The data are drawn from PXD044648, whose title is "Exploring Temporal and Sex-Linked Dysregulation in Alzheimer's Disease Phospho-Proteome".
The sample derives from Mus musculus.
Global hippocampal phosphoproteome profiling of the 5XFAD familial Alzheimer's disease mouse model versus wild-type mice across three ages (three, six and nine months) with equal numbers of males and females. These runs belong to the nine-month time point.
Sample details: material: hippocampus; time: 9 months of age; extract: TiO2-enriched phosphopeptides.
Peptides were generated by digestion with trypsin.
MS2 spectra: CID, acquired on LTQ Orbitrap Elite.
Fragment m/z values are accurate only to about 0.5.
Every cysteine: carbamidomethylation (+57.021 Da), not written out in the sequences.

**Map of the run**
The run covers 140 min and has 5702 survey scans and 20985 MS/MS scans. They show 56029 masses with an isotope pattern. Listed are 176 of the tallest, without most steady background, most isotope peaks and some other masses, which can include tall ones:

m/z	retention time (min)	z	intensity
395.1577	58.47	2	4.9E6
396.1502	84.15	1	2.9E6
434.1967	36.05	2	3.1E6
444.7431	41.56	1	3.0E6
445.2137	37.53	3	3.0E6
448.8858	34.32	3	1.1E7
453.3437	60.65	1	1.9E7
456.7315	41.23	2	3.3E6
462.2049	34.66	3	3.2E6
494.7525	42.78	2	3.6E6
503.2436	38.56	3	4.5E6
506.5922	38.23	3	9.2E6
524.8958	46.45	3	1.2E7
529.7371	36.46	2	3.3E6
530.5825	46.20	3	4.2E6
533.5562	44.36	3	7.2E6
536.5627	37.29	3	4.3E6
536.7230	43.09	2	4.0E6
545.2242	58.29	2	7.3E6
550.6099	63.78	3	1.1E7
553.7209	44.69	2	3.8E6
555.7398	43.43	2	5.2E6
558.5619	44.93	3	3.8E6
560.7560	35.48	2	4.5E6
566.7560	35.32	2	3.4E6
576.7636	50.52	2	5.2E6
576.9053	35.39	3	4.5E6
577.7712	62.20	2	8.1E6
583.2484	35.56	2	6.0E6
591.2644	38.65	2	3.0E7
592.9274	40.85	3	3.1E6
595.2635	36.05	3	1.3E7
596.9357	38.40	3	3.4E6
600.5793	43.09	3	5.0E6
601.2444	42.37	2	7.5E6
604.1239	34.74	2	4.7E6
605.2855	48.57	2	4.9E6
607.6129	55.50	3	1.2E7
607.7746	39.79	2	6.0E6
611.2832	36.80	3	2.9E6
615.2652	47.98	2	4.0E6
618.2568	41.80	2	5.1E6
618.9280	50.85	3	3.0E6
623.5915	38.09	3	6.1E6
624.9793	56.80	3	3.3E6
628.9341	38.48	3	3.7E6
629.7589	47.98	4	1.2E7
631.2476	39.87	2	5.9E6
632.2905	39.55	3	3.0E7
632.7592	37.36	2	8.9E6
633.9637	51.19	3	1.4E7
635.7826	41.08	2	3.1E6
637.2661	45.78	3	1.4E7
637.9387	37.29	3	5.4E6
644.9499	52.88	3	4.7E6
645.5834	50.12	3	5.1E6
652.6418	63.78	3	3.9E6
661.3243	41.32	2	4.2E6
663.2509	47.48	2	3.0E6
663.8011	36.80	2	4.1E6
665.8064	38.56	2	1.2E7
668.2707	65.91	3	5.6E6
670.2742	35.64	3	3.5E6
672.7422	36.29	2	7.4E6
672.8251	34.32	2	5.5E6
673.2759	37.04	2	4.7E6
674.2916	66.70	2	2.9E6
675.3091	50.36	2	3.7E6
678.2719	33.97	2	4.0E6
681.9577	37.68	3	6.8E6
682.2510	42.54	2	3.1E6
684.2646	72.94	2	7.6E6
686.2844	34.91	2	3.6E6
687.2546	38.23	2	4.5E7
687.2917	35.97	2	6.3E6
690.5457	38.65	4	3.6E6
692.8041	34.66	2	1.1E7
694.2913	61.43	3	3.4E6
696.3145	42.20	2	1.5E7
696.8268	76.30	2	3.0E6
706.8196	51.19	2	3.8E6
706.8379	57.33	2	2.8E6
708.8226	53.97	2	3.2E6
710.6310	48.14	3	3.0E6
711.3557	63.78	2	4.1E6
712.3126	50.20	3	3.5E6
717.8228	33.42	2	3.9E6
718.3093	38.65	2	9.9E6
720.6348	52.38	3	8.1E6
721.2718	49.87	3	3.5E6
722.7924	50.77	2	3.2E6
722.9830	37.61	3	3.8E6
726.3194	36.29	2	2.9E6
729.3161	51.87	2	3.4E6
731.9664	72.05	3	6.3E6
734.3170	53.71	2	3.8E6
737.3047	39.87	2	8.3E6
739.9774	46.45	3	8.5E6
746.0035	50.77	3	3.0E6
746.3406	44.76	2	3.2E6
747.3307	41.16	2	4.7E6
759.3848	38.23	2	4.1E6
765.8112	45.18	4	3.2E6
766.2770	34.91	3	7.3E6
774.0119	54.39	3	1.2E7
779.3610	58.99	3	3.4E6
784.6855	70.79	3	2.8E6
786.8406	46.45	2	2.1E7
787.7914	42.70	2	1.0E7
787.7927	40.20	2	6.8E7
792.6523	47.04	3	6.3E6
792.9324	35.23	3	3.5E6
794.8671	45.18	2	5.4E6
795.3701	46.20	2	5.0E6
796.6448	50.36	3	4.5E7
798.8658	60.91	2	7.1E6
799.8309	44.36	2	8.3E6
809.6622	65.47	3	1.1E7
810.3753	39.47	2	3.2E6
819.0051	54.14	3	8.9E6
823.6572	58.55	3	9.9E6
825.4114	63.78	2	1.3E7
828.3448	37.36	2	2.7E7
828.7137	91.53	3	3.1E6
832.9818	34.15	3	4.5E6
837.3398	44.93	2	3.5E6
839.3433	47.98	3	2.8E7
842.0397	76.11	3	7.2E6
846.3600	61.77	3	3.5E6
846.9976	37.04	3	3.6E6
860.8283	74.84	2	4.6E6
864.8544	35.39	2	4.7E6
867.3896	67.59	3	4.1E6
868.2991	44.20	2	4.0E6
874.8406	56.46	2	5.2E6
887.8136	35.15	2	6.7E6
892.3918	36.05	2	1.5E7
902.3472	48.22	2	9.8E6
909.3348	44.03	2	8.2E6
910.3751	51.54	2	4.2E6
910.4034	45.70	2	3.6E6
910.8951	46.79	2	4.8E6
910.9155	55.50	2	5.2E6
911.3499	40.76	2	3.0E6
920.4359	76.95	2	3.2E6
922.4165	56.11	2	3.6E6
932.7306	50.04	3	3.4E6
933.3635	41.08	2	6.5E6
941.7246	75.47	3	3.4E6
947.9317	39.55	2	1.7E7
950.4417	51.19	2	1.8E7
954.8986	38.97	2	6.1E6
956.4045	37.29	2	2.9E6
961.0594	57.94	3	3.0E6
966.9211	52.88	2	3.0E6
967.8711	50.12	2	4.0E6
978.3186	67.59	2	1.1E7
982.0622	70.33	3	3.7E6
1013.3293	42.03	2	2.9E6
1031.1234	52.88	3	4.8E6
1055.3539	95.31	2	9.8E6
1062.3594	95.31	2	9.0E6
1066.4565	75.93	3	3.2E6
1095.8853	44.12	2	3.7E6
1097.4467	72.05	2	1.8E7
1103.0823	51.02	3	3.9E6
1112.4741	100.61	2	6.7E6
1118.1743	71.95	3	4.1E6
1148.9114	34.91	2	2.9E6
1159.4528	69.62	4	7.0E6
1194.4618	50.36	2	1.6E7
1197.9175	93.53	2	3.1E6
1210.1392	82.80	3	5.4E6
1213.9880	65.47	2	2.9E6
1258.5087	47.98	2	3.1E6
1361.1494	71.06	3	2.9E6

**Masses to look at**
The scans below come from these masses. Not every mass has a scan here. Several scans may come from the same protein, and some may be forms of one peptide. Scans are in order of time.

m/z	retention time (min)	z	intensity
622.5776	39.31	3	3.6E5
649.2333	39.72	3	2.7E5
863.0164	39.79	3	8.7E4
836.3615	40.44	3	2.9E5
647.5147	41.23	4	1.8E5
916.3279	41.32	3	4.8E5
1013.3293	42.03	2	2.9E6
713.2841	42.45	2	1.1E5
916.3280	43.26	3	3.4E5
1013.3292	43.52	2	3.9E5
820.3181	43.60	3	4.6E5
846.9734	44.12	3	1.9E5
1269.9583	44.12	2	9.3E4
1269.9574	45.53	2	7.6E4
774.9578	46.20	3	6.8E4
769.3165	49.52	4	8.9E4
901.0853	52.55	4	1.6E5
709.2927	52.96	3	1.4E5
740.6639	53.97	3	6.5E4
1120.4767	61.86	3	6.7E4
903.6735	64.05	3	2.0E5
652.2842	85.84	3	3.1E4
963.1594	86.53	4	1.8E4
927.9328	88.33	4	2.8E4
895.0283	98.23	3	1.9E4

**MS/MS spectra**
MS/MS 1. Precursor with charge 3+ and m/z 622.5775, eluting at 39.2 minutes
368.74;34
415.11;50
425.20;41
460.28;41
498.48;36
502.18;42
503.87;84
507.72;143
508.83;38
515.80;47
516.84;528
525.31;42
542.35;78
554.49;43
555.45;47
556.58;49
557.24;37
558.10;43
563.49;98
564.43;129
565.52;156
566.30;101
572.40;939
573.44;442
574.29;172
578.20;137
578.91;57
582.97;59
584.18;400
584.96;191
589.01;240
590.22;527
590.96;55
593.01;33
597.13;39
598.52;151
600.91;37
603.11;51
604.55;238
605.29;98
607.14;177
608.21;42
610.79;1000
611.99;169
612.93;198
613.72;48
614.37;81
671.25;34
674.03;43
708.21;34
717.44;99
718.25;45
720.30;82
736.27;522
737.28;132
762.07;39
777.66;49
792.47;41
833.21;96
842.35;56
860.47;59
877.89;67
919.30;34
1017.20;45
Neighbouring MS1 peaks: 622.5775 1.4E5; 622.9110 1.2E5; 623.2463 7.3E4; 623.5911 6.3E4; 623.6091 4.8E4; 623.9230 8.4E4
Assignments: 516.84 = b(10)-H3PO4²⁺, 590.22 = p-H3PO4³⁺, 736.27 = y(6), 607.14 = y(5), 737.28 = y(6)+i, 717.44 = y(12)²⁺, 614.37 = y(10)-H2O²⁺, 415.11 = b(4)-H2O, 1017.20 = b(9), 502.18 = b(5)-H2O, 608.21 = y(5)+i, 460.28 = b(9)-H3PO4²⁺, 919.30 = b(9)-H3PO4
Leading candidate: ESSESTNT(+79.97)TIEDEDTK, probability 50%; or ESSES(+79.97)TNTTIEDEDTK, probability 10%; or ESSESTNTT(+79.97)IEDEDTK, probability 10%; or ESS(+79.97)ESTNTTIEDEDTK, probability 5%
The peaks do not settle the modification site.

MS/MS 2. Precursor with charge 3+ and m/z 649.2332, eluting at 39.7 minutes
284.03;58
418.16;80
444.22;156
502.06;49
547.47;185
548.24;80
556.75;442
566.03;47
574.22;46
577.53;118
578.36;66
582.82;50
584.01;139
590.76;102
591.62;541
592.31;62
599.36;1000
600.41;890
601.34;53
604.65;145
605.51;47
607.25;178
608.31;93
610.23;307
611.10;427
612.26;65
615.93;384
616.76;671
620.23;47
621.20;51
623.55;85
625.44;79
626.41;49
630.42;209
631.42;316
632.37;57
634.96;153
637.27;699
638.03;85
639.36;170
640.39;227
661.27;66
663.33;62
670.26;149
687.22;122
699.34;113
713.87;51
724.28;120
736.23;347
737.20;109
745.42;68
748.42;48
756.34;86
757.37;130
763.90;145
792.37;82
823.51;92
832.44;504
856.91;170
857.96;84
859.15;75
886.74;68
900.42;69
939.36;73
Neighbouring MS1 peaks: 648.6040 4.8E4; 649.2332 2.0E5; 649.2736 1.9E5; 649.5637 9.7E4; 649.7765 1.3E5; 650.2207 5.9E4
Assignments: 616.76 = p-H3PO4³⁺, 556.75 = b(10)-H3PO4²⁺, 736.23 = y(6), 607.25 = y(5), 670.26 = b(11)²⁺, 757.37 = y(12)²⁺, 737.20 = y(6)+i, 608.31 = y(5)+i, 623.55 = y(10)²⁺, 792.37 = b(13)²⁺, 661.27 = b(11)-H2O²⁺, 621.20 = b(11)-H3PO4²⁺, 502.06 = b(5)-H3PO4, 574.22 = y(10)-H3PO4²⁺
Leading candidate: ESSES(+79.97)TNTT(+79.97)IEDEDTK, probability 15%; or ESSEST(+79.97)NTT(+79.97)IEDEDTK, probability 15%; or ESSEST(+79.97)NT(+79.97)TIEDEDTK, probability 10%; or ESSES(+79.97)TNT(+79.97)TIEDEDTK, probability 10%
The peaks do not settle the modification site.

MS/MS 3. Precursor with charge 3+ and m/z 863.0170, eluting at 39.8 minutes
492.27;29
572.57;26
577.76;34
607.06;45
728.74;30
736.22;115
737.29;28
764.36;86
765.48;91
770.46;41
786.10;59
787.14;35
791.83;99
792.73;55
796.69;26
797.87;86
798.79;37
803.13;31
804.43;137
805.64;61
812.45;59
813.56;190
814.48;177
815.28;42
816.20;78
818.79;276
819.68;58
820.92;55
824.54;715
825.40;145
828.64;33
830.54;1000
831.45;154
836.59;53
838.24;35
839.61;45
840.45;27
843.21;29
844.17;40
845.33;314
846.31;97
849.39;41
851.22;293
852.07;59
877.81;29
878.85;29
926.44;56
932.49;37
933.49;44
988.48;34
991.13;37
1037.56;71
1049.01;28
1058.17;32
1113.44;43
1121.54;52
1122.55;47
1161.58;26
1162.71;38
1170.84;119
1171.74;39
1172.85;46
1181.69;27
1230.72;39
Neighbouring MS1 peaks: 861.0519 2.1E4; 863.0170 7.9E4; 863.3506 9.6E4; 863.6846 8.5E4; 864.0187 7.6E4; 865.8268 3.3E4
Assignments: 830.54 = p-H3PO4³⁺, 1170.84 = b(20)²⁺, 736.22 = y(6), 1037.56 = y(17)²⁺, 926.44 = b(16)²⁺, 1121.54 = b(20)-H3PO4²⁺, 770.46 = b(14)-H3PO4²⁺, 849.39 = y(7), 988.48 = y(17)-H3PO4²⁺, 492.27 = y(4), 737.29 = y(6)+i
Leading candidate: KNDGVKESS(+79.97)ESTNT(+79.97)TIEDEDTK, probability 20%; or KNDGVKES(+79.97)SESTNT(+79.97)TIEDEDTK, probability 15%; or KNDGVKESS(+79.97)ES(+79.97)TNTTIEDEDTK, probability 10%; or KNDGVKESSES(+79.97)TNT(+79.97)TIEDEDTK, probability 10%
The peaks do not settle the modification site.

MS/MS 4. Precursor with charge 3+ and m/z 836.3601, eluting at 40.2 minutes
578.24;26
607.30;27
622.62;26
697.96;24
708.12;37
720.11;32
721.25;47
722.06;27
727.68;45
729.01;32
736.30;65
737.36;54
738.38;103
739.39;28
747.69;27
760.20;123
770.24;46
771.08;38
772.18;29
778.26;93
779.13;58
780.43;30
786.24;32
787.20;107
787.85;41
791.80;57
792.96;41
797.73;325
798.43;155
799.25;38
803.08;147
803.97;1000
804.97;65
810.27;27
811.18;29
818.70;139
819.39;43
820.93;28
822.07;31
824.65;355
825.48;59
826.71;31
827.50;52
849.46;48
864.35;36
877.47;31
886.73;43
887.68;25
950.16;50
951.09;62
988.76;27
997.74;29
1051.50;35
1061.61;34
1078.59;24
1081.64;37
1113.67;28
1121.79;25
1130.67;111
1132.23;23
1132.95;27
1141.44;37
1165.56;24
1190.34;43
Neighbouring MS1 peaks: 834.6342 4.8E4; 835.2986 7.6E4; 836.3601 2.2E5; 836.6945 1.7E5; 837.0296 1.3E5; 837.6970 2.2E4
Assignments: 803.97 = p-H3PO4³⁺, 1130.67 = b(20)²⁺, 736.30 = y(6), 849.46 = y(7), 1081.64 = b(20)-H3PO4²⁺, 1051.50 = y(9), 607.30 = y(5), 1165.56 = y(10), 1132.23 = b(21)-H3PO4²⁺
Leading candidate: KNDGVKESSES(+79.97)TNTTIEDEDTK, probability 35%; or KNDGVKESS(+79.97)ESTNTTIEDEDTK, probability 35%; or KNDGVKES(+79.97)SESTNTTIEDEDTK, probability 20%; or KNDGVKESSEST(+79.97)NTTIEDEDTK, probability 10%
The peaks do not settle the modification site.

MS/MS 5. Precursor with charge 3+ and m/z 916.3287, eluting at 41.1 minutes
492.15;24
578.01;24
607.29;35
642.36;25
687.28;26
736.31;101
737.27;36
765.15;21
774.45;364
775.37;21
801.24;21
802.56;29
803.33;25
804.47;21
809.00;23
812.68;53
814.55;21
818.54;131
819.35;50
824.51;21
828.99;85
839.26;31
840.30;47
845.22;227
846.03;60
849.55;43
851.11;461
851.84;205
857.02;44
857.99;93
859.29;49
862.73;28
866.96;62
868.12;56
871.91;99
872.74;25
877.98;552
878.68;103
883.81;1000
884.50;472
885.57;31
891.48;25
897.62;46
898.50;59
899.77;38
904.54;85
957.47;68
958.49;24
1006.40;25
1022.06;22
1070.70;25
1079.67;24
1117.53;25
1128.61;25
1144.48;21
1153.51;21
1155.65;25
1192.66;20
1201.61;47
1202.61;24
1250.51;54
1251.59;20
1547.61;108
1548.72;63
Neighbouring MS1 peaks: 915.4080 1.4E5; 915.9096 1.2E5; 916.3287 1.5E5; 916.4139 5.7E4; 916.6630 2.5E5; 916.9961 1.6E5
Assignments: 883.81 = p-H3PO4³⁺, 736.31 = y(6), 957.47 = b(16)-H3PO4²⁺, 1250.51 = b(20)²⁺, 859.29 = b(14)²⁺, 1201.61 = b(20)-H3PO4²⁺, 840.30 = b(8)-H3PO4, 849.55 = y(7), 737.27 = y(6)+i, 607.29 = y(5), 642.36 = b(6), 1128.61 = b(18)²⁺, 1117.53 = y(17)²⁺, 1006.40 = b(16)²⁺, 492.15 = y(4), 1079.67 = b(18)-H3PO4²⁺, 809.00 = b(13)²⁺, 1022.06 = b(17)-H3PO4²⁺
Leading candidate: KNDGVKES(+79.97)S(+79.97)ES(+79.97)TNTT(+79.97)IEDEDTK, probability 15%; or KNDGVKES(+79.97)SES(+79.97)T(+79.97)NTT(+79.97)IEDEDTK, probability 15%; or KNDGVKESS(+79.97)ES(+79.97)T(+79.97)NTT(+79.97)IEDEDTK, probability 10%; or KNDGVKES(+79.97)S(+79.97)EST(+79.97)NTT(+79.97)IEDEDTK, probability 5%
The peaks do not settle the modification site.

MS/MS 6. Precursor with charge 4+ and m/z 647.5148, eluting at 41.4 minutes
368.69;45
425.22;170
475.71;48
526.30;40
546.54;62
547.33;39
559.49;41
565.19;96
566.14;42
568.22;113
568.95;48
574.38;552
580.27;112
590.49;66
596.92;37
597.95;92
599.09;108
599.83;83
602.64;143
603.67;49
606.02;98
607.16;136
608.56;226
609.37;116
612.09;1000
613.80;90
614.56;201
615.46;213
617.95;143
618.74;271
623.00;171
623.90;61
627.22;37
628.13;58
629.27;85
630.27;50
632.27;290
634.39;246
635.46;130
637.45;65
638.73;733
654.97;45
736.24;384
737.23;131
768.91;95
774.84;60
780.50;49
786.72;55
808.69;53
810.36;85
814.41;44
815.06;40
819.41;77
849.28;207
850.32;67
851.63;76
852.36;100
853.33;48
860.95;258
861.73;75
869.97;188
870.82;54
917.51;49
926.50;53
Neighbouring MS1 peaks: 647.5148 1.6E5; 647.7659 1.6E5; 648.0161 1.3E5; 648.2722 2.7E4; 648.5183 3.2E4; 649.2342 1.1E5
Assignments: 612.09 = b(11)-H3PO4²⁺, 736.24 = y(6), 860.95 = b(15)-H2O²⁺, 849.28 = y(7), 869.97 = b(15)²⁺, 623.00 = p-H3PO4⁴⁺, 425.22 = y(7)²⁺, 617.95 = b(10)²⁺ or b(16)³⁺, 607.16 = y(5), 737.23 = y(6)+i, 768.91 = b(13)²⁺, 810.36 = b(14)-H2O²⁺, 819.41 = b(14)²⁺, 850.32 = y(7)+i, 926.50 = b(16)²⁺
Leading candidate: KNDGVKES(+79.97)S(+79.97)ESTNTTIEDEDTK, probability 35%; or KNDGVKESS(+79.97)ES(+79.97)TNTTIEDEDTK, probability 20%; or KNDGVKES(+79.97)SES(+79.97)TNTTIEDEDTK, probability 15%; or KNDGVKESSES(+79.97)T(+79.97)NTTIEDEDTK, probability 5%
The peaks do not settle the modification site.

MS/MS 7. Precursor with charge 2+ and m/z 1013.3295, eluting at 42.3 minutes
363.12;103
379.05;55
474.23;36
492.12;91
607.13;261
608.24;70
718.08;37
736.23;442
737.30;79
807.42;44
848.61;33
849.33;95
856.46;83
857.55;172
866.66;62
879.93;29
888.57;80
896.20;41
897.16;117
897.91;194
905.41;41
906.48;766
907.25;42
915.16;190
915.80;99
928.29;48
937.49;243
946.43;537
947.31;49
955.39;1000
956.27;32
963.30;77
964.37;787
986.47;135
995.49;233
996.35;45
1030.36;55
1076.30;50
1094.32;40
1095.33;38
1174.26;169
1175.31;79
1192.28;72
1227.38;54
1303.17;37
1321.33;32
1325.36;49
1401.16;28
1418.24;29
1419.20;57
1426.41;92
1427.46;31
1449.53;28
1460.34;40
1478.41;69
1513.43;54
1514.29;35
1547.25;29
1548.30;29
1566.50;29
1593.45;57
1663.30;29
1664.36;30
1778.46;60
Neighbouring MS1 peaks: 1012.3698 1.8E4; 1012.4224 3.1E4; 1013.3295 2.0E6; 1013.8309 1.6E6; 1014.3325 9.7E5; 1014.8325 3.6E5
Assignments: 964.37 = p-H3PO4²⁺, 736.23 = y(6), 607.13 = y(5), 363.12 = y(3), 849.33 = y(7), 1426.41 = y(11), 492.12 = y(4), 856.46 = y(14)-H3PO4²⁺, 737.30 = y(6)+i, 1192.28 = b(10)-H3PO4, 608.24 = y(5)+i, 1778.46 = b(14), 1419.20 = b(11), 1030.36 = y(8), 1227.38 = y(10)-H3PO4, 1513.43 = y(12), 1325.36 = y(10), 905.41 = y(14)²⁺, 896.20 = y(14)-H2O²⁺, 474.23 = y(4)-H2O, 1514.29 = y(12)+i, 1321.33 = b(11)-H3PO4, 1427.46 = y(11)+i, 1664.36 = b(13)+i, 1663.30 = b(13)
Leading candidate: ESS(+79.97)ESTNT(+79.97)T(+79.97)IEDEDTK, probability 40%; or ESS(+79.97)EST(+79.97)NTT(+79.97)IEDEDTK, probability 15%; or ESSES(+79.97)TNT(+79.97)T(+79.97)IEDEDTK, probability 15%; or ESSES(+79.97)T(+79.97)NTT(+79.97)IEDEDTK, probability 5%
The peaks do not settle the modification site.

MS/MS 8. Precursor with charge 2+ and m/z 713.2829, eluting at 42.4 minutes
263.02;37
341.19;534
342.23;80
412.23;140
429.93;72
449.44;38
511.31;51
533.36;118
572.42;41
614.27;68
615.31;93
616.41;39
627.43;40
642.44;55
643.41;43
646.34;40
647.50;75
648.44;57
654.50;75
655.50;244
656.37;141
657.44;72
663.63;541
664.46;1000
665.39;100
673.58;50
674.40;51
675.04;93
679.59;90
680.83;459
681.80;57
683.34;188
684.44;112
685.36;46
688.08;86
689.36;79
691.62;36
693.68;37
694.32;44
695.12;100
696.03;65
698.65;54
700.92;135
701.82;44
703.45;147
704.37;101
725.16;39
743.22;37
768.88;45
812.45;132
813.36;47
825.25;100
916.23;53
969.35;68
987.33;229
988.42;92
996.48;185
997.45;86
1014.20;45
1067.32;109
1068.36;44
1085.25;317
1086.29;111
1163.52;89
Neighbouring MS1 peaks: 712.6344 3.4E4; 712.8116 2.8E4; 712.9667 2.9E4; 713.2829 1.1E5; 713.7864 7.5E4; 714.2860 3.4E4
Assignments: 664.46 = p-H3PO4²⁺, 341.19 = y(3), 1085.25 = b(10), 987.33 = b(10)-H3PO4, 683.34 = y(7), 996.48 = y(10), 412.23 = y(4), 812.45 = y(8), 533.36 = y(11)-H3PO4²⁺, 1086.29 = b(10)+i, 1067.32 = b(10)-H2O, 988.42 = b(10)-H3PO4+i, 1163.52 = y(11), 997.45 = y(10)+i, 429.93 = b(3), 614.27 = b(5), 916.23 = b(9)-H3PO4, 511.31 = y(5), 813.36 = y(8)+i, 1014.20 = b(9), 1068.36 = b(10)-H2O+i, 725.16 = b(6)-H2O, 263.02 = b(2), 743.22 = b(6)
Leading candidate: DM(+15.99)S(+79.97)PSEGDVAPPK, probability 99%

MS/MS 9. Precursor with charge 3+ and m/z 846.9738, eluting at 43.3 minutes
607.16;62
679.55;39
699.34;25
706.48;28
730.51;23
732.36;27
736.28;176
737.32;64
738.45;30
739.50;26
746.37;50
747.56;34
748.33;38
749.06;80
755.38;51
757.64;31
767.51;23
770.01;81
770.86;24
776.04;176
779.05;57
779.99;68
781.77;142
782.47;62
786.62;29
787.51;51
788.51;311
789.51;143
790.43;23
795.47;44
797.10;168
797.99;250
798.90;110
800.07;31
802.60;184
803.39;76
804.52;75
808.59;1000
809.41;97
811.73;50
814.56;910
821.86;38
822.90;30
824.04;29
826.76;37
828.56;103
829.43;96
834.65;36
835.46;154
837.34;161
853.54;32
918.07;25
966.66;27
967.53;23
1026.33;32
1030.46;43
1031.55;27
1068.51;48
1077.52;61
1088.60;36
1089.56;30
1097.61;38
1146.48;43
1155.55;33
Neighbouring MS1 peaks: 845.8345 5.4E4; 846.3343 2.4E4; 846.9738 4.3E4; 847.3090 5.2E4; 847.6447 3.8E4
Assignments: 814.56 = p-H3PO4³⁺, 736.28 = y(6), 797.10 = b(14)-H3PO4²⁺, 737.32 = y(6)+i, 607.16 = y(5), 1030.46 = y(8), 1097.61 = b(19)-H3PO4²⁺, 853.54 = b(15)-H3PO4²⁺, 1026.33 = b(9), 706.48 = b(13)-H3PO4²⁺, 1031.55 = y(8)+i, 918.07 = b(16)-H3PO4²⁺
Leading candidate: NDGVKESS(+79.97)ES(+79.97)TNTT(+79.97)IEDEDTK, probability 15%; or NDGVKES(+79.97)SES(+79.97)TNTT(+79.97)IEDEDTK, probability 15%; or NDGVKESSES(+79.97)T(+79.97)NTT(+79.97)IEDEDTK, probability 5%; or NDGVKESS(+79.97)ES(+79.97)TNT(+79.97)TIEDEDTK, probability 5%
The peaks do not settle the modification site.

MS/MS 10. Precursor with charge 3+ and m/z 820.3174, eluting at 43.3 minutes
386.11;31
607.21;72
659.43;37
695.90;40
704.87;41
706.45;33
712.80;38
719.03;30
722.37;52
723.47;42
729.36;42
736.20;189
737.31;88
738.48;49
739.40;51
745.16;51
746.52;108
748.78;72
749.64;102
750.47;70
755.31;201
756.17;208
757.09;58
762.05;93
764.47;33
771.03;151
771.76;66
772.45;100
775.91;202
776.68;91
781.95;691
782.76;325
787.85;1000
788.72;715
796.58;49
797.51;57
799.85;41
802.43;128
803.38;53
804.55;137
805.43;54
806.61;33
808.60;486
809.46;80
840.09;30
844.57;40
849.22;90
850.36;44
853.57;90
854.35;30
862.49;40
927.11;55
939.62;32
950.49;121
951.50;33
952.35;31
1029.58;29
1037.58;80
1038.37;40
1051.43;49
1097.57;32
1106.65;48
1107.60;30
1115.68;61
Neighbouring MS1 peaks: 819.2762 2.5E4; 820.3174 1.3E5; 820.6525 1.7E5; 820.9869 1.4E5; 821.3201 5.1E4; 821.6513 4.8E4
Assignments: 787.85 = p-H3PO4³⁺, 781.95 = y(13)²⁺, 755.31 = b(13)²⁺, 736.20 = y(6), 950.49 = y(8), 849.22 = y(7), 737.31 = y(6)+i, 1037.58 = y(17)²⁺, 607.21 = y(5), 1051.43 = y(9), 850.36 = y(7)+i, 704.87 = b(12)²⁺, 862.49 = b(15)²⁺, 706.45 = b(13)-H3PO4²⁺, 951.50 = y(8)+i, 386.11 = b(4)
Leading candidate: NDGVKES(+79.97)SES(+79.97)TNTTIEDEDTK, probability 30%; or NDGVKESS(+79.97)ES(+79.97)TNTTIEDEDTK, probability 25%; or NDGVKES(+79.97)S(+79.97)ESTNTTIEDEDTK, probability 15%; or NDGVKES(+79.97)SEST(+79.97)NTTIEDEDTK, probability 10%
The peaks do not settle the modification site.

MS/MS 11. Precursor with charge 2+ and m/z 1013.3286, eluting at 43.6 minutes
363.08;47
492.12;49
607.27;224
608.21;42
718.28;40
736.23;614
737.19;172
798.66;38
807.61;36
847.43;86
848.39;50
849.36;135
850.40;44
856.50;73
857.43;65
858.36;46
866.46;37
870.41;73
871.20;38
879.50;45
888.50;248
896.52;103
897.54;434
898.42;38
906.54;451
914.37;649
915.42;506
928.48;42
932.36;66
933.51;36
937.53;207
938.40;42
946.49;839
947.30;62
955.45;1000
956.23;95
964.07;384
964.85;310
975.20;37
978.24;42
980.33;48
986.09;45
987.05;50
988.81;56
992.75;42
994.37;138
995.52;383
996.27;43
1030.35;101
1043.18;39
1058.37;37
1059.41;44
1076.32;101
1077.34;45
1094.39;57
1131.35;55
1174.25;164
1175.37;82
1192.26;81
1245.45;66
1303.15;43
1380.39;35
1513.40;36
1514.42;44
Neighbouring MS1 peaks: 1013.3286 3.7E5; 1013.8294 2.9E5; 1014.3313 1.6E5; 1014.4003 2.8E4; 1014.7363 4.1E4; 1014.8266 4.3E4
Assignments: 736.23 = y(6), 964.07 = p-H3PO4²⁺, 607.27 = y(5), 737.19 = y(6)+i, 849.36 = y(7), 896.52 = y(14)-H2O²⁺, 1030.35 = y(8), 1192.26 = b(10)-H3PO4, 856.50 = y(14)-H3PO4²⁺, 932.36 = y(8)-H3PO4, 1245.45 = y(10), 1131.35 = y(9), 492.12 = y(4), 363.08 = y(3), 850.40 = y(7)+i, 978.24 = b(8)-H2O, 608.21 = y(5)+i, 718.28 = y(6)-H2O, 933.51 = y(8)-H3PO4+i, 1513.40 = y(12)
Leading candidate: ESS(+79.97)ES(+79.97)TNTT(+79.97)IEDEDTK, probability 30%; or ES(+79.97)SES(+79.97)TNTT(+79.97)IEDEDTK, probability 20%; or ES(+79.97)S(+79.97)ESTNTT(+79.97)IEDEDTK, probability 15%; or ESS(+79.97)EST(+79.97)NTT(+79.97)IEDEDTK, probability 10%
The peaks do not settle the modification site.

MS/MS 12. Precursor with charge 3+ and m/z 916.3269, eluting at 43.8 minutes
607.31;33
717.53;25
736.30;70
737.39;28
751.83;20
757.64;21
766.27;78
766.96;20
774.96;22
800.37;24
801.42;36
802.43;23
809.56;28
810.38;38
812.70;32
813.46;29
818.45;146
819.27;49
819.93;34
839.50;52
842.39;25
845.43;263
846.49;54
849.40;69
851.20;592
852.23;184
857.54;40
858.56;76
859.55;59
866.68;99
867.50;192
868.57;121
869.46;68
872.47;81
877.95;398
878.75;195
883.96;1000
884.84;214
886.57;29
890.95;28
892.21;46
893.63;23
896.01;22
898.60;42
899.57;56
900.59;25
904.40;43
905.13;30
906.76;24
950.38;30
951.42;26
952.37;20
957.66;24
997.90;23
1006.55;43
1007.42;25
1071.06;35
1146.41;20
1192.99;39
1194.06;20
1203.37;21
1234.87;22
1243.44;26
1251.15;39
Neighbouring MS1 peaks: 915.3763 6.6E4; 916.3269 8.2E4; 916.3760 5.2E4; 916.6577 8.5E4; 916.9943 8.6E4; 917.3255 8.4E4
Assignments: 883.96 = p-H3PO4³⁺, 736.30 = y(6), 849.40 = y(7), 607.31 = y(5), 950.38 = y(8), 737.39 = y(6)+i
Leading candidate: KNDGVKES(+79.97)S(+79.97)ES(+79.97)TNT(+79.97)TIEDEDTK, probability 15%; or KNDGVKES(+79.97)S(+79.97)ES(+79.97)TNTT(+79.97)IEDEDTK, probability 10%; or KNDGVKES(+79.97)S(+79.97)ES(+79.97)T(+79.97)NTTIEDEDTK, probability 10%; or KNDGVKESS(+79.97)ES(+79.97)T(+79.97)NT(+79.97)TIEDEDTK, probability 10%
The peaks do not settle the modification site.

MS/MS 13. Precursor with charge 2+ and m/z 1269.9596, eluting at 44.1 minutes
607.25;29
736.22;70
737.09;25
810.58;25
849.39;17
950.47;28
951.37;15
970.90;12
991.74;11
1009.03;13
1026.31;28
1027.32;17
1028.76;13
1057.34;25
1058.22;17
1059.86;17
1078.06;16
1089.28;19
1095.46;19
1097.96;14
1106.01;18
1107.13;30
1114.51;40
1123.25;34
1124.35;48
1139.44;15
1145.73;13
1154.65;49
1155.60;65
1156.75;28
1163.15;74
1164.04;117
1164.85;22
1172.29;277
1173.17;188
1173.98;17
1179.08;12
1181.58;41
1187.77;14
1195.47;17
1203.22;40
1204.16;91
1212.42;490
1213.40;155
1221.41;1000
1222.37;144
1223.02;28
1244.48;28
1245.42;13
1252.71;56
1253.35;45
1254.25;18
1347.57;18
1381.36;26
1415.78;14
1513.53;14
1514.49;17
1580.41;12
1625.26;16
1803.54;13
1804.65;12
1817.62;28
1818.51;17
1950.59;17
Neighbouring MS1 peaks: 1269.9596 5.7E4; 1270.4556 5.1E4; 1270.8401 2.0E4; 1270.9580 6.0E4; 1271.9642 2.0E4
Assignments: 1221.41 = p-H3PO4²⁺, 1164.04 = y(20)-H3PO4²⁺, 1204.16 = y(20)-H2O²⁺, 736.22 = y(6), 1155.60 = y(19)²⁺, 1114.51 = y(9)-NH3, 607.25 = y(5), 1026.31 = b(9), 950.47 = y(8), 737.09 = y(6)+i, 1095.46 = b(10)-H3PO4, 1027.32 = b(9)+i, 951.37 = y(8)+i
Leading candidate: NDGVKES(+79.97)SES(+79.97)TNT(+79.97)TIEDEDTK, probability 40%; or NDGVKESS(+79.97)ES(+79.97)TNT(+79.97)TIEDEDTK, probability 15%; or NDGVKES(+79.97)SES(+79.97)T(+79.97)NTTIEDEDTK, probability 10%; or NDGVKES(+79.97)SEST(+79.97)NT(+79.97)TIEDEDTK, probability 10%
The peaks do not settle the modification site.

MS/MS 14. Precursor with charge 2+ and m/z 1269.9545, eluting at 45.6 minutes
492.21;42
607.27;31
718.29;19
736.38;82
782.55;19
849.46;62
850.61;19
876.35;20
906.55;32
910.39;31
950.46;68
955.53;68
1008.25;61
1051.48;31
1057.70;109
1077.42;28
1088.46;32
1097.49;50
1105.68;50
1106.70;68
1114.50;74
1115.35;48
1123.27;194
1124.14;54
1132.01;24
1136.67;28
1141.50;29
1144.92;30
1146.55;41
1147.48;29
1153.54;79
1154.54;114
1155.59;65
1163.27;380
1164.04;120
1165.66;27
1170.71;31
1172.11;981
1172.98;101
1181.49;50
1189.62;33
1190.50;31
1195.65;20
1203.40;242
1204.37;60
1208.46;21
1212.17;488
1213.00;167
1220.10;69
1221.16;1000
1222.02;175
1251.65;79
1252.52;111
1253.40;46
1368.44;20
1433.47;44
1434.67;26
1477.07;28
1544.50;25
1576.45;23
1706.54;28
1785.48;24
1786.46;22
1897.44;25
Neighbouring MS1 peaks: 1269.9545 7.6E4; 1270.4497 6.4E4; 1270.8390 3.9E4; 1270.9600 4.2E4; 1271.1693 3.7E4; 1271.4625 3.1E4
Assignments: 1221.16 = p-H3PO4²⁺, 736.38 = y(6), 950.46 = y(8), 849.46 = y(7), 1008.25 = b(9)-H3PO4, 1097.49 = b(19)-H3PO4²⁺, 492.21 = y(4), 1088.46 = b(9)-H2O, 607.27 = y(5), 1051.48 = y(9), 1077.42 = y(17)²⁺, 1165.66 = y(10), 850.61 = y(7)+i, 718.29 = y(6)-H2O
Leading candidate: NDGVKES(+79.97)S(+79.97)EST(+79.97)NTTIEDEDTK, probability 30%; or NDGVKES(+79.97)S(+79.97)ES(+79.97)TNTTIEDEDTK, probability 30%; or NDGVKES(+79.97)SES(+79.97)T(+79.97)NTTIEDEDTK, probability 10%; or NDGVKES(+79.97)S(+79.97)ESTNT(+79.97)TIEDEDTK, probability 5%
The peaks do not settle the modification site.

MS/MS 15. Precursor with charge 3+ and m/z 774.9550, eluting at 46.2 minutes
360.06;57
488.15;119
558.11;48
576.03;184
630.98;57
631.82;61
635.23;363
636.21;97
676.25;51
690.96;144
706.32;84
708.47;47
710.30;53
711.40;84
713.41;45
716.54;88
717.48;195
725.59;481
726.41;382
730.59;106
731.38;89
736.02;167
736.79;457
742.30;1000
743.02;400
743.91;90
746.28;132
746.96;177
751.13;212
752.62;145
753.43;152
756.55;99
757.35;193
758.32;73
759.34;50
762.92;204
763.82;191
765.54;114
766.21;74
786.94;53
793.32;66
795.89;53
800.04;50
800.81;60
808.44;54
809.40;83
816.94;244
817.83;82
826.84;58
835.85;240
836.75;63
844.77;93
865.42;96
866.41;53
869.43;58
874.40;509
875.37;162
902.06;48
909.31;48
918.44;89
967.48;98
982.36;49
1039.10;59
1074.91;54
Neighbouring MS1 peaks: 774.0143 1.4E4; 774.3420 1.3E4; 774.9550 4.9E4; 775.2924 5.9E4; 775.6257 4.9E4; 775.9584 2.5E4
Assignments: 742.30 = p-H3PO4³⁺, 874.40 = y(16)²⁺, 635.23 = y(5), 816.94 = y(15)²⁺, 835.85 = b(17)-H2O²⁺, 576.03 = b(6), 690.96 = b(7), 488.15 = y(4), 765.54 = b(15)²⁺, 967.48 = y(18)²⁺, 636.21 = y(5)+i, 844.77 = b(17)²⁺, 918.44 = b(18)²⁺ or y(18)-H3PO4²⁺, 716.54 = b(15)-H3PO4²⁺, 706.32 = y(6), 711.40 = y(13)²⁺, 809.40 = b(16)²⁺, 793.32 = y(7), 869.43 = b(18)-H3PO4²⁺, 360.06 = y(3), 1074.91 = b(21)²⁺, 795.89 = b(17)-H3PO4²⁺, 982.36 = b(19)²⁺, 558.11 = b(6)-H2O, 902.06 = b(9), 909.31 = b(18)-H2O²⁺
Leading candidate: ACSAGEDPNGS(+79.97)DSSDSAFQNAR, probability 35%; or ACSAGEDPNGSDS(+79.97)SDSAFQNAR, probability 30%; or ACSAGEDPNGSDSS(+79.97)DSAFQNAR, probability 25%
The peaks do not settle the modification site.

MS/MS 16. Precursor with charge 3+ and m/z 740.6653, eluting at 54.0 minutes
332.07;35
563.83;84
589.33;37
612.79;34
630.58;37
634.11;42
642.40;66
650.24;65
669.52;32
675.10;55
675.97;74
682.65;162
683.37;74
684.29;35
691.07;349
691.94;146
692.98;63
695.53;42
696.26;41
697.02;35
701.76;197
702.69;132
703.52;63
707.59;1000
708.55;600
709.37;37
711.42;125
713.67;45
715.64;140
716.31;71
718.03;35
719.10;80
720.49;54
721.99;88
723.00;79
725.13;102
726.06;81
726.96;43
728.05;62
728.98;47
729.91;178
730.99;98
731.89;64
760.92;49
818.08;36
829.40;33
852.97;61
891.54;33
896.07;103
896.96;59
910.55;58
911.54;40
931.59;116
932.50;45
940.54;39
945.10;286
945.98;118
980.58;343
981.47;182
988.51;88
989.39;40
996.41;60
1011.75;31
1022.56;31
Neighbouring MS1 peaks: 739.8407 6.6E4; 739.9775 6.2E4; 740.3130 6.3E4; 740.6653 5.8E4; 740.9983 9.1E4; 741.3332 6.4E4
Assignments: 707.59 = p-H3PO4³⁺, 980.58 = y(18)²⁺, 945.10 = y(17)²⁺, 931.59 = y(18)-H3PO4²⁺ or b(17)-H2O²⁺, 896.07 = b(16)-H2O²⁺ or y(17)-H3PO4²⁺, 988.51 = b(19)-H3PO4²⁺, 563.83 = b(10)-H3PO4²⁺, 683.37 = y(7), 996.41 = y(10), 720.49 = b(13)-H3PO4²⁺, 332.07 = b(3), 684.29 = y(7)+i, 891.54 = b(17)-H3PO4²⁺
Leading candidate: IM(+15.99)APPERDMS(+79.97)PSEGDVAPPK, probability 90%

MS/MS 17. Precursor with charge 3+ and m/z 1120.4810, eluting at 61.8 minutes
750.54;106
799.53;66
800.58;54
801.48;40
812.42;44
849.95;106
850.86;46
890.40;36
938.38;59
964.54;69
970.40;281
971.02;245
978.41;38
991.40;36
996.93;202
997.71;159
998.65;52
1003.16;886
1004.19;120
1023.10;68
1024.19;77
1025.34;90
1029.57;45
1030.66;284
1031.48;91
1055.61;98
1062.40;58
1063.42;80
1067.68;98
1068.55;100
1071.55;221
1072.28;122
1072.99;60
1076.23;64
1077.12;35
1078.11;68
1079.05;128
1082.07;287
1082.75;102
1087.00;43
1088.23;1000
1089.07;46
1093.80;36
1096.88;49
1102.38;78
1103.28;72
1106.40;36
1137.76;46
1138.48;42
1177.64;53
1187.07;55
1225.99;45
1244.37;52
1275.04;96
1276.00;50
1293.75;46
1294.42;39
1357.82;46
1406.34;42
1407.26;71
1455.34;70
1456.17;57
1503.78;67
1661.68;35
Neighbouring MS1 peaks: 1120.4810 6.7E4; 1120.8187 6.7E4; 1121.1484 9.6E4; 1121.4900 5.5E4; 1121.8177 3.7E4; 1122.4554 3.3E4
Assignments: 1088.23 = p-H3PO4³⁺, 1003.16 = y(26)³⁺, 1082.07 = b(20)²⁺, 971.02 = y(16)²⁺, 1071.55 = b(10)-H2O, 750.54 = y(13)-H3PO4²⁺, 849.95 = y(14)²⁺, 1068.55 = y(8), 1503.78 = y(26)²⁺, 1293.75 = y(22)²⁺, 1029.57 = y(18)-H3PO4²⁺, 1087.00 = y(19)-H3PO4²⁺, 991.40 = b(10)-H3PO4, 1106.40 = b(11)-H3PO4, 890.40 = b(9)-H3PO4, 1661.68 = b(15)
Leading candidate: GDT(+79.97)PPPETITDTNLETPSDTERQDQS(+79.97)VQK, probability 55%; or GDT(+79.97)PPPETITDTNLETPS(+79.97)DTERQDQSVQK, probability 15%; or GDT(+79.97)PPPETITDTNLETPSDT(+79.97)ERQDQSVQK, probability 10%; or GDT(+79.97)PPPETITDTNLET(+79.97)PSDTERQDQSVQK, probability 10%
The peaks do not settle the modification site.

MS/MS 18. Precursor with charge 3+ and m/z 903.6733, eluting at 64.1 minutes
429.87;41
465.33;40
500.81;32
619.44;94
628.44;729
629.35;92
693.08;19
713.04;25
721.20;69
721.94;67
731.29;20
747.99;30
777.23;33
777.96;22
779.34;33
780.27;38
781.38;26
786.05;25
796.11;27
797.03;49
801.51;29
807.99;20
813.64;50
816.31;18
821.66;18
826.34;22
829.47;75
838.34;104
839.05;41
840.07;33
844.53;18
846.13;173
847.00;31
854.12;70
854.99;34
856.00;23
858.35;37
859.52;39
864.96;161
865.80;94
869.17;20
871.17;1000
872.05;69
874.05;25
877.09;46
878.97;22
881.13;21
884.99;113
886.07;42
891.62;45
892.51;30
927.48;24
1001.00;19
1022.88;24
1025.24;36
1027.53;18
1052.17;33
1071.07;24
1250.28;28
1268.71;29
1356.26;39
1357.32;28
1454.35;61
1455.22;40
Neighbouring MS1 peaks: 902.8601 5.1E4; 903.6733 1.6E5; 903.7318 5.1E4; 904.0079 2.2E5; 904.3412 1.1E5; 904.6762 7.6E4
Assignments: 871.17 = p-H3PO4³⁺, 628.44 = y(13)²⁺, 846.13 = y(24)³⁺ or b(15)-H2O²⁺, 619.44 = y(13)-H2O²⁺, 829.47 = y(17)²⁺, 1454.35 = b(12), 1455.22 = b(12)+i, 858.35 = y(8), 1052.17 = b(8), 1268.71 = y(24)²⁺, 801.51 = y(7), 1250.28 = b(10)-H2O, 786.05 = y(16)²⁺, 1022.88 = b(20)-H3PO4²⁺, 826.34 = b(7)-H3PO4
Leading candidate: (+42.01)-MDS(+79.97)DS(+79.97)GEQSEGEPGTAAGPHVFSSK, probability 75%; or (+42.01)-MDS(+79.97)DSGEQS(+79.97)EGEPGTAAGPHVFSSK, probability 5%
The peaks do not settle the modification site.

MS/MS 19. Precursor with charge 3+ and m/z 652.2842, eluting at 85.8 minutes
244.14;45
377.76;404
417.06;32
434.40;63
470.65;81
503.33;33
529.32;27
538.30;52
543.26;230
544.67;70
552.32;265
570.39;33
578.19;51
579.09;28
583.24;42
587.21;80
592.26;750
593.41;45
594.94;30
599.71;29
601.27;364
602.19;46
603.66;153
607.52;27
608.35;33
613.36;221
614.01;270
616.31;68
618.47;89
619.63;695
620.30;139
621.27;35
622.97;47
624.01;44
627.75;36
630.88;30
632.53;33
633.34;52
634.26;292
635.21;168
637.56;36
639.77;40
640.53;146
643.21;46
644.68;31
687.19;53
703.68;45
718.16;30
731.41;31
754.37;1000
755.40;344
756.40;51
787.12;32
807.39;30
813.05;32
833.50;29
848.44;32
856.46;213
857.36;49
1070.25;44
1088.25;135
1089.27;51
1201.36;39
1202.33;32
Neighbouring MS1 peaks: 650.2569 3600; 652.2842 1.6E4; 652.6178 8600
Assignments: 754.37 = y(6), 592.26 = b(12)-H2O²⁺, 377.76 = y(6)²⁺, 601.27 = b(12)²⁺, 755.40 = y(6)+i, 552.32 = b(12)-H3PO4²⁺, 856.46 = b(16)²⁺, 640.53 = b(13)-H2O²⁺ or y(5)-NH3, 620.30 = b(7)-H3PO4, 1088.25 = b(11), 544.67 = b(11)²⁺, 1089.27 = b(11)+i, 703.68 = y(13)²⁺, 244.14 = y(2), 1201.36 = b(12), 621.27 = b(7)-H3PO4+i, 1202.33 = b(12)+i, 807.39 = b(16)-H3PO4²⁺, 718.16 = b(7)
Leading candidate: S(+79.97)GSAS(+79.97)PAPGDTLPWNLPK, probability 45%; or SGS(+79.97)AS(+79.97)PAPGDTLPWNLPK, probability 35%; or S(+79.97)GS(+79.97)ASPAPGDTLPWNLPK, probability 5%
The peaks do not settle the modification site.

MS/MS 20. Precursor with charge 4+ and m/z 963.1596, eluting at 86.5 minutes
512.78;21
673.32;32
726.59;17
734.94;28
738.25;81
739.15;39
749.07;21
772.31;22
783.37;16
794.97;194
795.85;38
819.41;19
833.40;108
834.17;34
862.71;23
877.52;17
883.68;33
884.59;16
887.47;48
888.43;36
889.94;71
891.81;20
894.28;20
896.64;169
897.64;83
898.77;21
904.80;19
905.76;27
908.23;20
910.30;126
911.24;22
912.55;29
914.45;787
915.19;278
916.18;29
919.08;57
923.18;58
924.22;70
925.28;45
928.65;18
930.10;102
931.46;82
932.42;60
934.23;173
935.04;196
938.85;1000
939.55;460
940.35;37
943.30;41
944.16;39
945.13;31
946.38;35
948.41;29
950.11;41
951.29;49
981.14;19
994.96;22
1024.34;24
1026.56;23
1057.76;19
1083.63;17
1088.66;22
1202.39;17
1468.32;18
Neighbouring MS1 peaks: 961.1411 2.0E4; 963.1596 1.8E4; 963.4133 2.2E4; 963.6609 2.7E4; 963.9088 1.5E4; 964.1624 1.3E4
Assignments: 938.85 = p-H3PO4⁴⁺, 914.45 = y(25)³⁺, 794.97 = y(22)³⁺ or b(20)³⁺, 896.64 = y(17)²⁺, 910.30 = b(24)-H3PO4³⁺, 833.40 = y(23)³⁺, 931.46 = y(18)-H3PO4²⁺, 738.25 = y(20)³⁺, 887.47 = y(9), 946.38 = b(16)²⁺, 673.32 = y(7), 772.31 = y(8), 512.78 = y(10)²⁺
Leading candidate: RAEETGMS(+79.97)S(+79.97)EDDGLPRS(+79.97)PPEMSLLHDVGPGTTIK, probability 25%; or RAEET(+79.97)GMS(+79.97)SEDDGLPRS(+79.97)PPEMSLLHDVGPGTTIK, probability 20%; or RAEET(+79.97)GMSS(+79.97)EDDGLPRS(+79.97)PPEMSLLHDVGPGTTIK, probability 15%
The peaks do not settle the modification site.

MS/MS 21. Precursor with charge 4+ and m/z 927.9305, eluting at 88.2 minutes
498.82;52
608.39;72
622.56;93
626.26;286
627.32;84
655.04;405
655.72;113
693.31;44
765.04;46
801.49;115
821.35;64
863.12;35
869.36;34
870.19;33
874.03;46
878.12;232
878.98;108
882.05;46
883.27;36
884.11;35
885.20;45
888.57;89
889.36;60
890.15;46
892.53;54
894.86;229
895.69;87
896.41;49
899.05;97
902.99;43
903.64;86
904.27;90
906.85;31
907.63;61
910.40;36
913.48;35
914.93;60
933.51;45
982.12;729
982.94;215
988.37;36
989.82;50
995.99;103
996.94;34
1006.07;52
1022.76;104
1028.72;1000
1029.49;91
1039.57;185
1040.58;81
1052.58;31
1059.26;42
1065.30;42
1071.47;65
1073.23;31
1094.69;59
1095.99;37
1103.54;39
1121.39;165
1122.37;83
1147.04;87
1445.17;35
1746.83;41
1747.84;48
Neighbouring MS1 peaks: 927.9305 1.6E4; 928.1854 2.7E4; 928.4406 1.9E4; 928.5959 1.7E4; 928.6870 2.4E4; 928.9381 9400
Assignments: 1028.72 = y(28)³⁺, 982.12 = y(17)²⁺, 655.04 = y(17)³⁺, 626.26 = b(7), 1039.57 = y(18)²⁺, 801.49 = y(14)²⁺, 622.56 = y(17)-H3PO4³⁺, 1147.04 = y(20)²⁺, 903.64 = p-H3PO4⁴⁺, 627.32 = b(7)+i, 608.39 = b(7)-H2O, 907.63 = b(10), 498.82 = y(9)²⁺, 1747.84 = b(18)+i, 874.03 = b(18)²⁺, 1746.83 = b(18), 913.48 = b(19)-H2O²⁺
Leading candidate: VGLDLGAPPSGTTSYSQDPPS(+79.97)PS(+79.97)PEDERLPLALGK, probability 90%

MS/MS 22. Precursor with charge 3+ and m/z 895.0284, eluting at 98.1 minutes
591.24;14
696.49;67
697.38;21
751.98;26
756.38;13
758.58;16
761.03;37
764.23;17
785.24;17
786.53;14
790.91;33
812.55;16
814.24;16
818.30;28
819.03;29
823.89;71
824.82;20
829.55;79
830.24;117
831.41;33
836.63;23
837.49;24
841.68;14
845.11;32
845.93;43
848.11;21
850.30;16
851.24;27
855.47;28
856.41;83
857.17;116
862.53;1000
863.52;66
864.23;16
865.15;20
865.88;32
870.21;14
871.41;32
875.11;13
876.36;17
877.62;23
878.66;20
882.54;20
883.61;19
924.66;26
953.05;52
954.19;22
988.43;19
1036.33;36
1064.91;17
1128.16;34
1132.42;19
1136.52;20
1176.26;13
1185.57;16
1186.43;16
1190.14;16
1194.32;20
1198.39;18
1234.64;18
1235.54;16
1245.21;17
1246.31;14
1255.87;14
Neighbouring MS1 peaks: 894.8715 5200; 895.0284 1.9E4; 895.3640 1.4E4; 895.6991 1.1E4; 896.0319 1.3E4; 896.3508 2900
Assignments: 862.53 = p-H3PO4³⁺, 857.17 = b(15)-NH3²⁺, 856.41 = b(15)-H2O²⁺, 696.49 = y(11)²⁺, 953.05 = y(16)²⁺, 1128.16 = y(19)-H3PO4²⁺, 855.47 = y(6), 924.66 = y(15)²⁺, 837.49 = y(6)-H2O, 1194.32 = b(11)-H3PO4
Leading candidate: SQDS(+79.97)NS(+79.97)GPDDEPLLNVVEEHWR, probability 90%; or S(+79.97)QDSNS(+79.97)GPDDEPLLNVVEEHWR, probability 5%
The peaks do not settle the modification site.

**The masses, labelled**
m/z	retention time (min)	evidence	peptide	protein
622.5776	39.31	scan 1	ESSESTNT(+79.97)TIEDEDTK (only a guess)	Camk2a, if the peptide is right
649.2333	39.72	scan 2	ESSES(+79.97)TNTT(+79.97)IEDEDTK (only a guess)	Camk2a, if the peptide is right
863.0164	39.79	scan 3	KNDGVKESS(+79.97)ESTNT(+79.97)TIEDEDTK (only a guess)	Camk2a, if the peptide is right
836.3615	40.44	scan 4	KNDGVKESSES(+79.97)TNTTIEDEDTK (site uncertain)	Camk2a
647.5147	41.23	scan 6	KNDGVKES(+79.97)S(+79.97)ESTNTTIEDEDTK (only a guess)	Camk2a, if the peptide is right
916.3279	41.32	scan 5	KNDGVKES(+79.97)S(+79.97)ES(+79.97)TNTT(+79.97)IEDEDTK (only a guess)	Camk2a, if the peptide is right
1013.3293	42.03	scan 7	ESS(+79.97)ESTNT(+79.97)T(+79.97)IEDEDTK (only a guess)	Camk2a, if the peptide is right
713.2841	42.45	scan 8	DM(+15.99)S(+79.97)PSEGDVAPPK	Cracdl
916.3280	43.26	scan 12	KNDGVKES(+79.97)S(+79.97)ES(+79.97)TNT(+79.97)TIEDEDTK (only a guess)	Camk2a, if the peptide is right
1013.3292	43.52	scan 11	ESS(+79.97)ES(+79.97)TNTT(+79.97)IEDEDTK (only a guess)	Camk2a, if the peptide is right
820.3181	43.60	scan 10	NDGVKES(+79.97)SES(+79.97)TNTTIEDEDTK (only a guess)	Camk2a, if the peptide is right
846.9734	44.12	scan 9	NDGVKESS(+79.97)ES(+79.97)TNTT(+79.97)IEDEDTK (only a guess)	Camk2a, if the peptide is right
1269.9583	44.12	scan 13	NDGVKES(+79.97)SES(+79.97)TNT(+79.97)TIEDEDTK (only a guess)	Camk2a, if the peptide is right
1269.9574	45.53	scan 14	NDGVKES(+79.97)S(+79.97)EST(+79.97)NTTIEDEDTK (only a guess)	Camk2a, if the peptide is right
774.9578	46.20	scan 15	ACSAGEDPNGS(+79.97)DSSDSAFQNAR (site uncertain)	Prickle2
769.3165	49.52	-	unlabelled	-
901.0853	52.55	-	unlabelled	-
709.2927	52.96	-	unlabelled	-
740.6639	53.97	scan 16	IM(+15.99)APPERDMS(+79.97)PSEGDVAPPK	Cracdl
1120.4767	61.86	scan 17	GDT(+79.97)PPPETITDTNLETPSDTERQDQS(+79.97)VQK (site uncertain)	Cracdl
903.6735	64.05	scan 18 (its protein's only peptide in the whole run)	(+42.01)-MDS(+79.97)DS(+79.97)GEQSEGEPGTAAGPHVFSSK (site uncertain)	Tnfaip8l3 (rests on one peptide)
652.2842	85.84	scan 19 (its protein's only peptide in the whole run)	S(+79.97)GSAS(+79.97)PAPGDTLPWNLPK (site uncertain)	Dst (rests on one peptide)
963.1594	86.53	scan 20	RAEETGMS(+79.97)S(+79.97)EDDGLPRS(+79.97)PPEMSLLHDVGPGTTIK (only a guess)	Cracdl, if the peptide is right
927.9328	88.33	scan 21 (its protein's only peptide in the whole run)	VGLDLGAPPSGTTSYSQDPPS(+79.97)PS(+79.97)PEDERLPLALGK	Sema4f (rests on one peptide)
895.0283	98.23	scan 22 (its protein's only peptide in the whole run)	SQDS(+79.97)NS(+79.97)GPDDEPLLNVVEEHWR (site uncertain)	Rtn2 (rests on one peptide)

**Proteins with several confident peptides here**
- Scans 8, 16 and 17: 3 peptides of Capping protein inhibiting regulator of actin like (Cracdl, E9Q3M9). These scans cover residues 561-580 and 658-686 of its 1175 residues. Scan 20 may belong here too.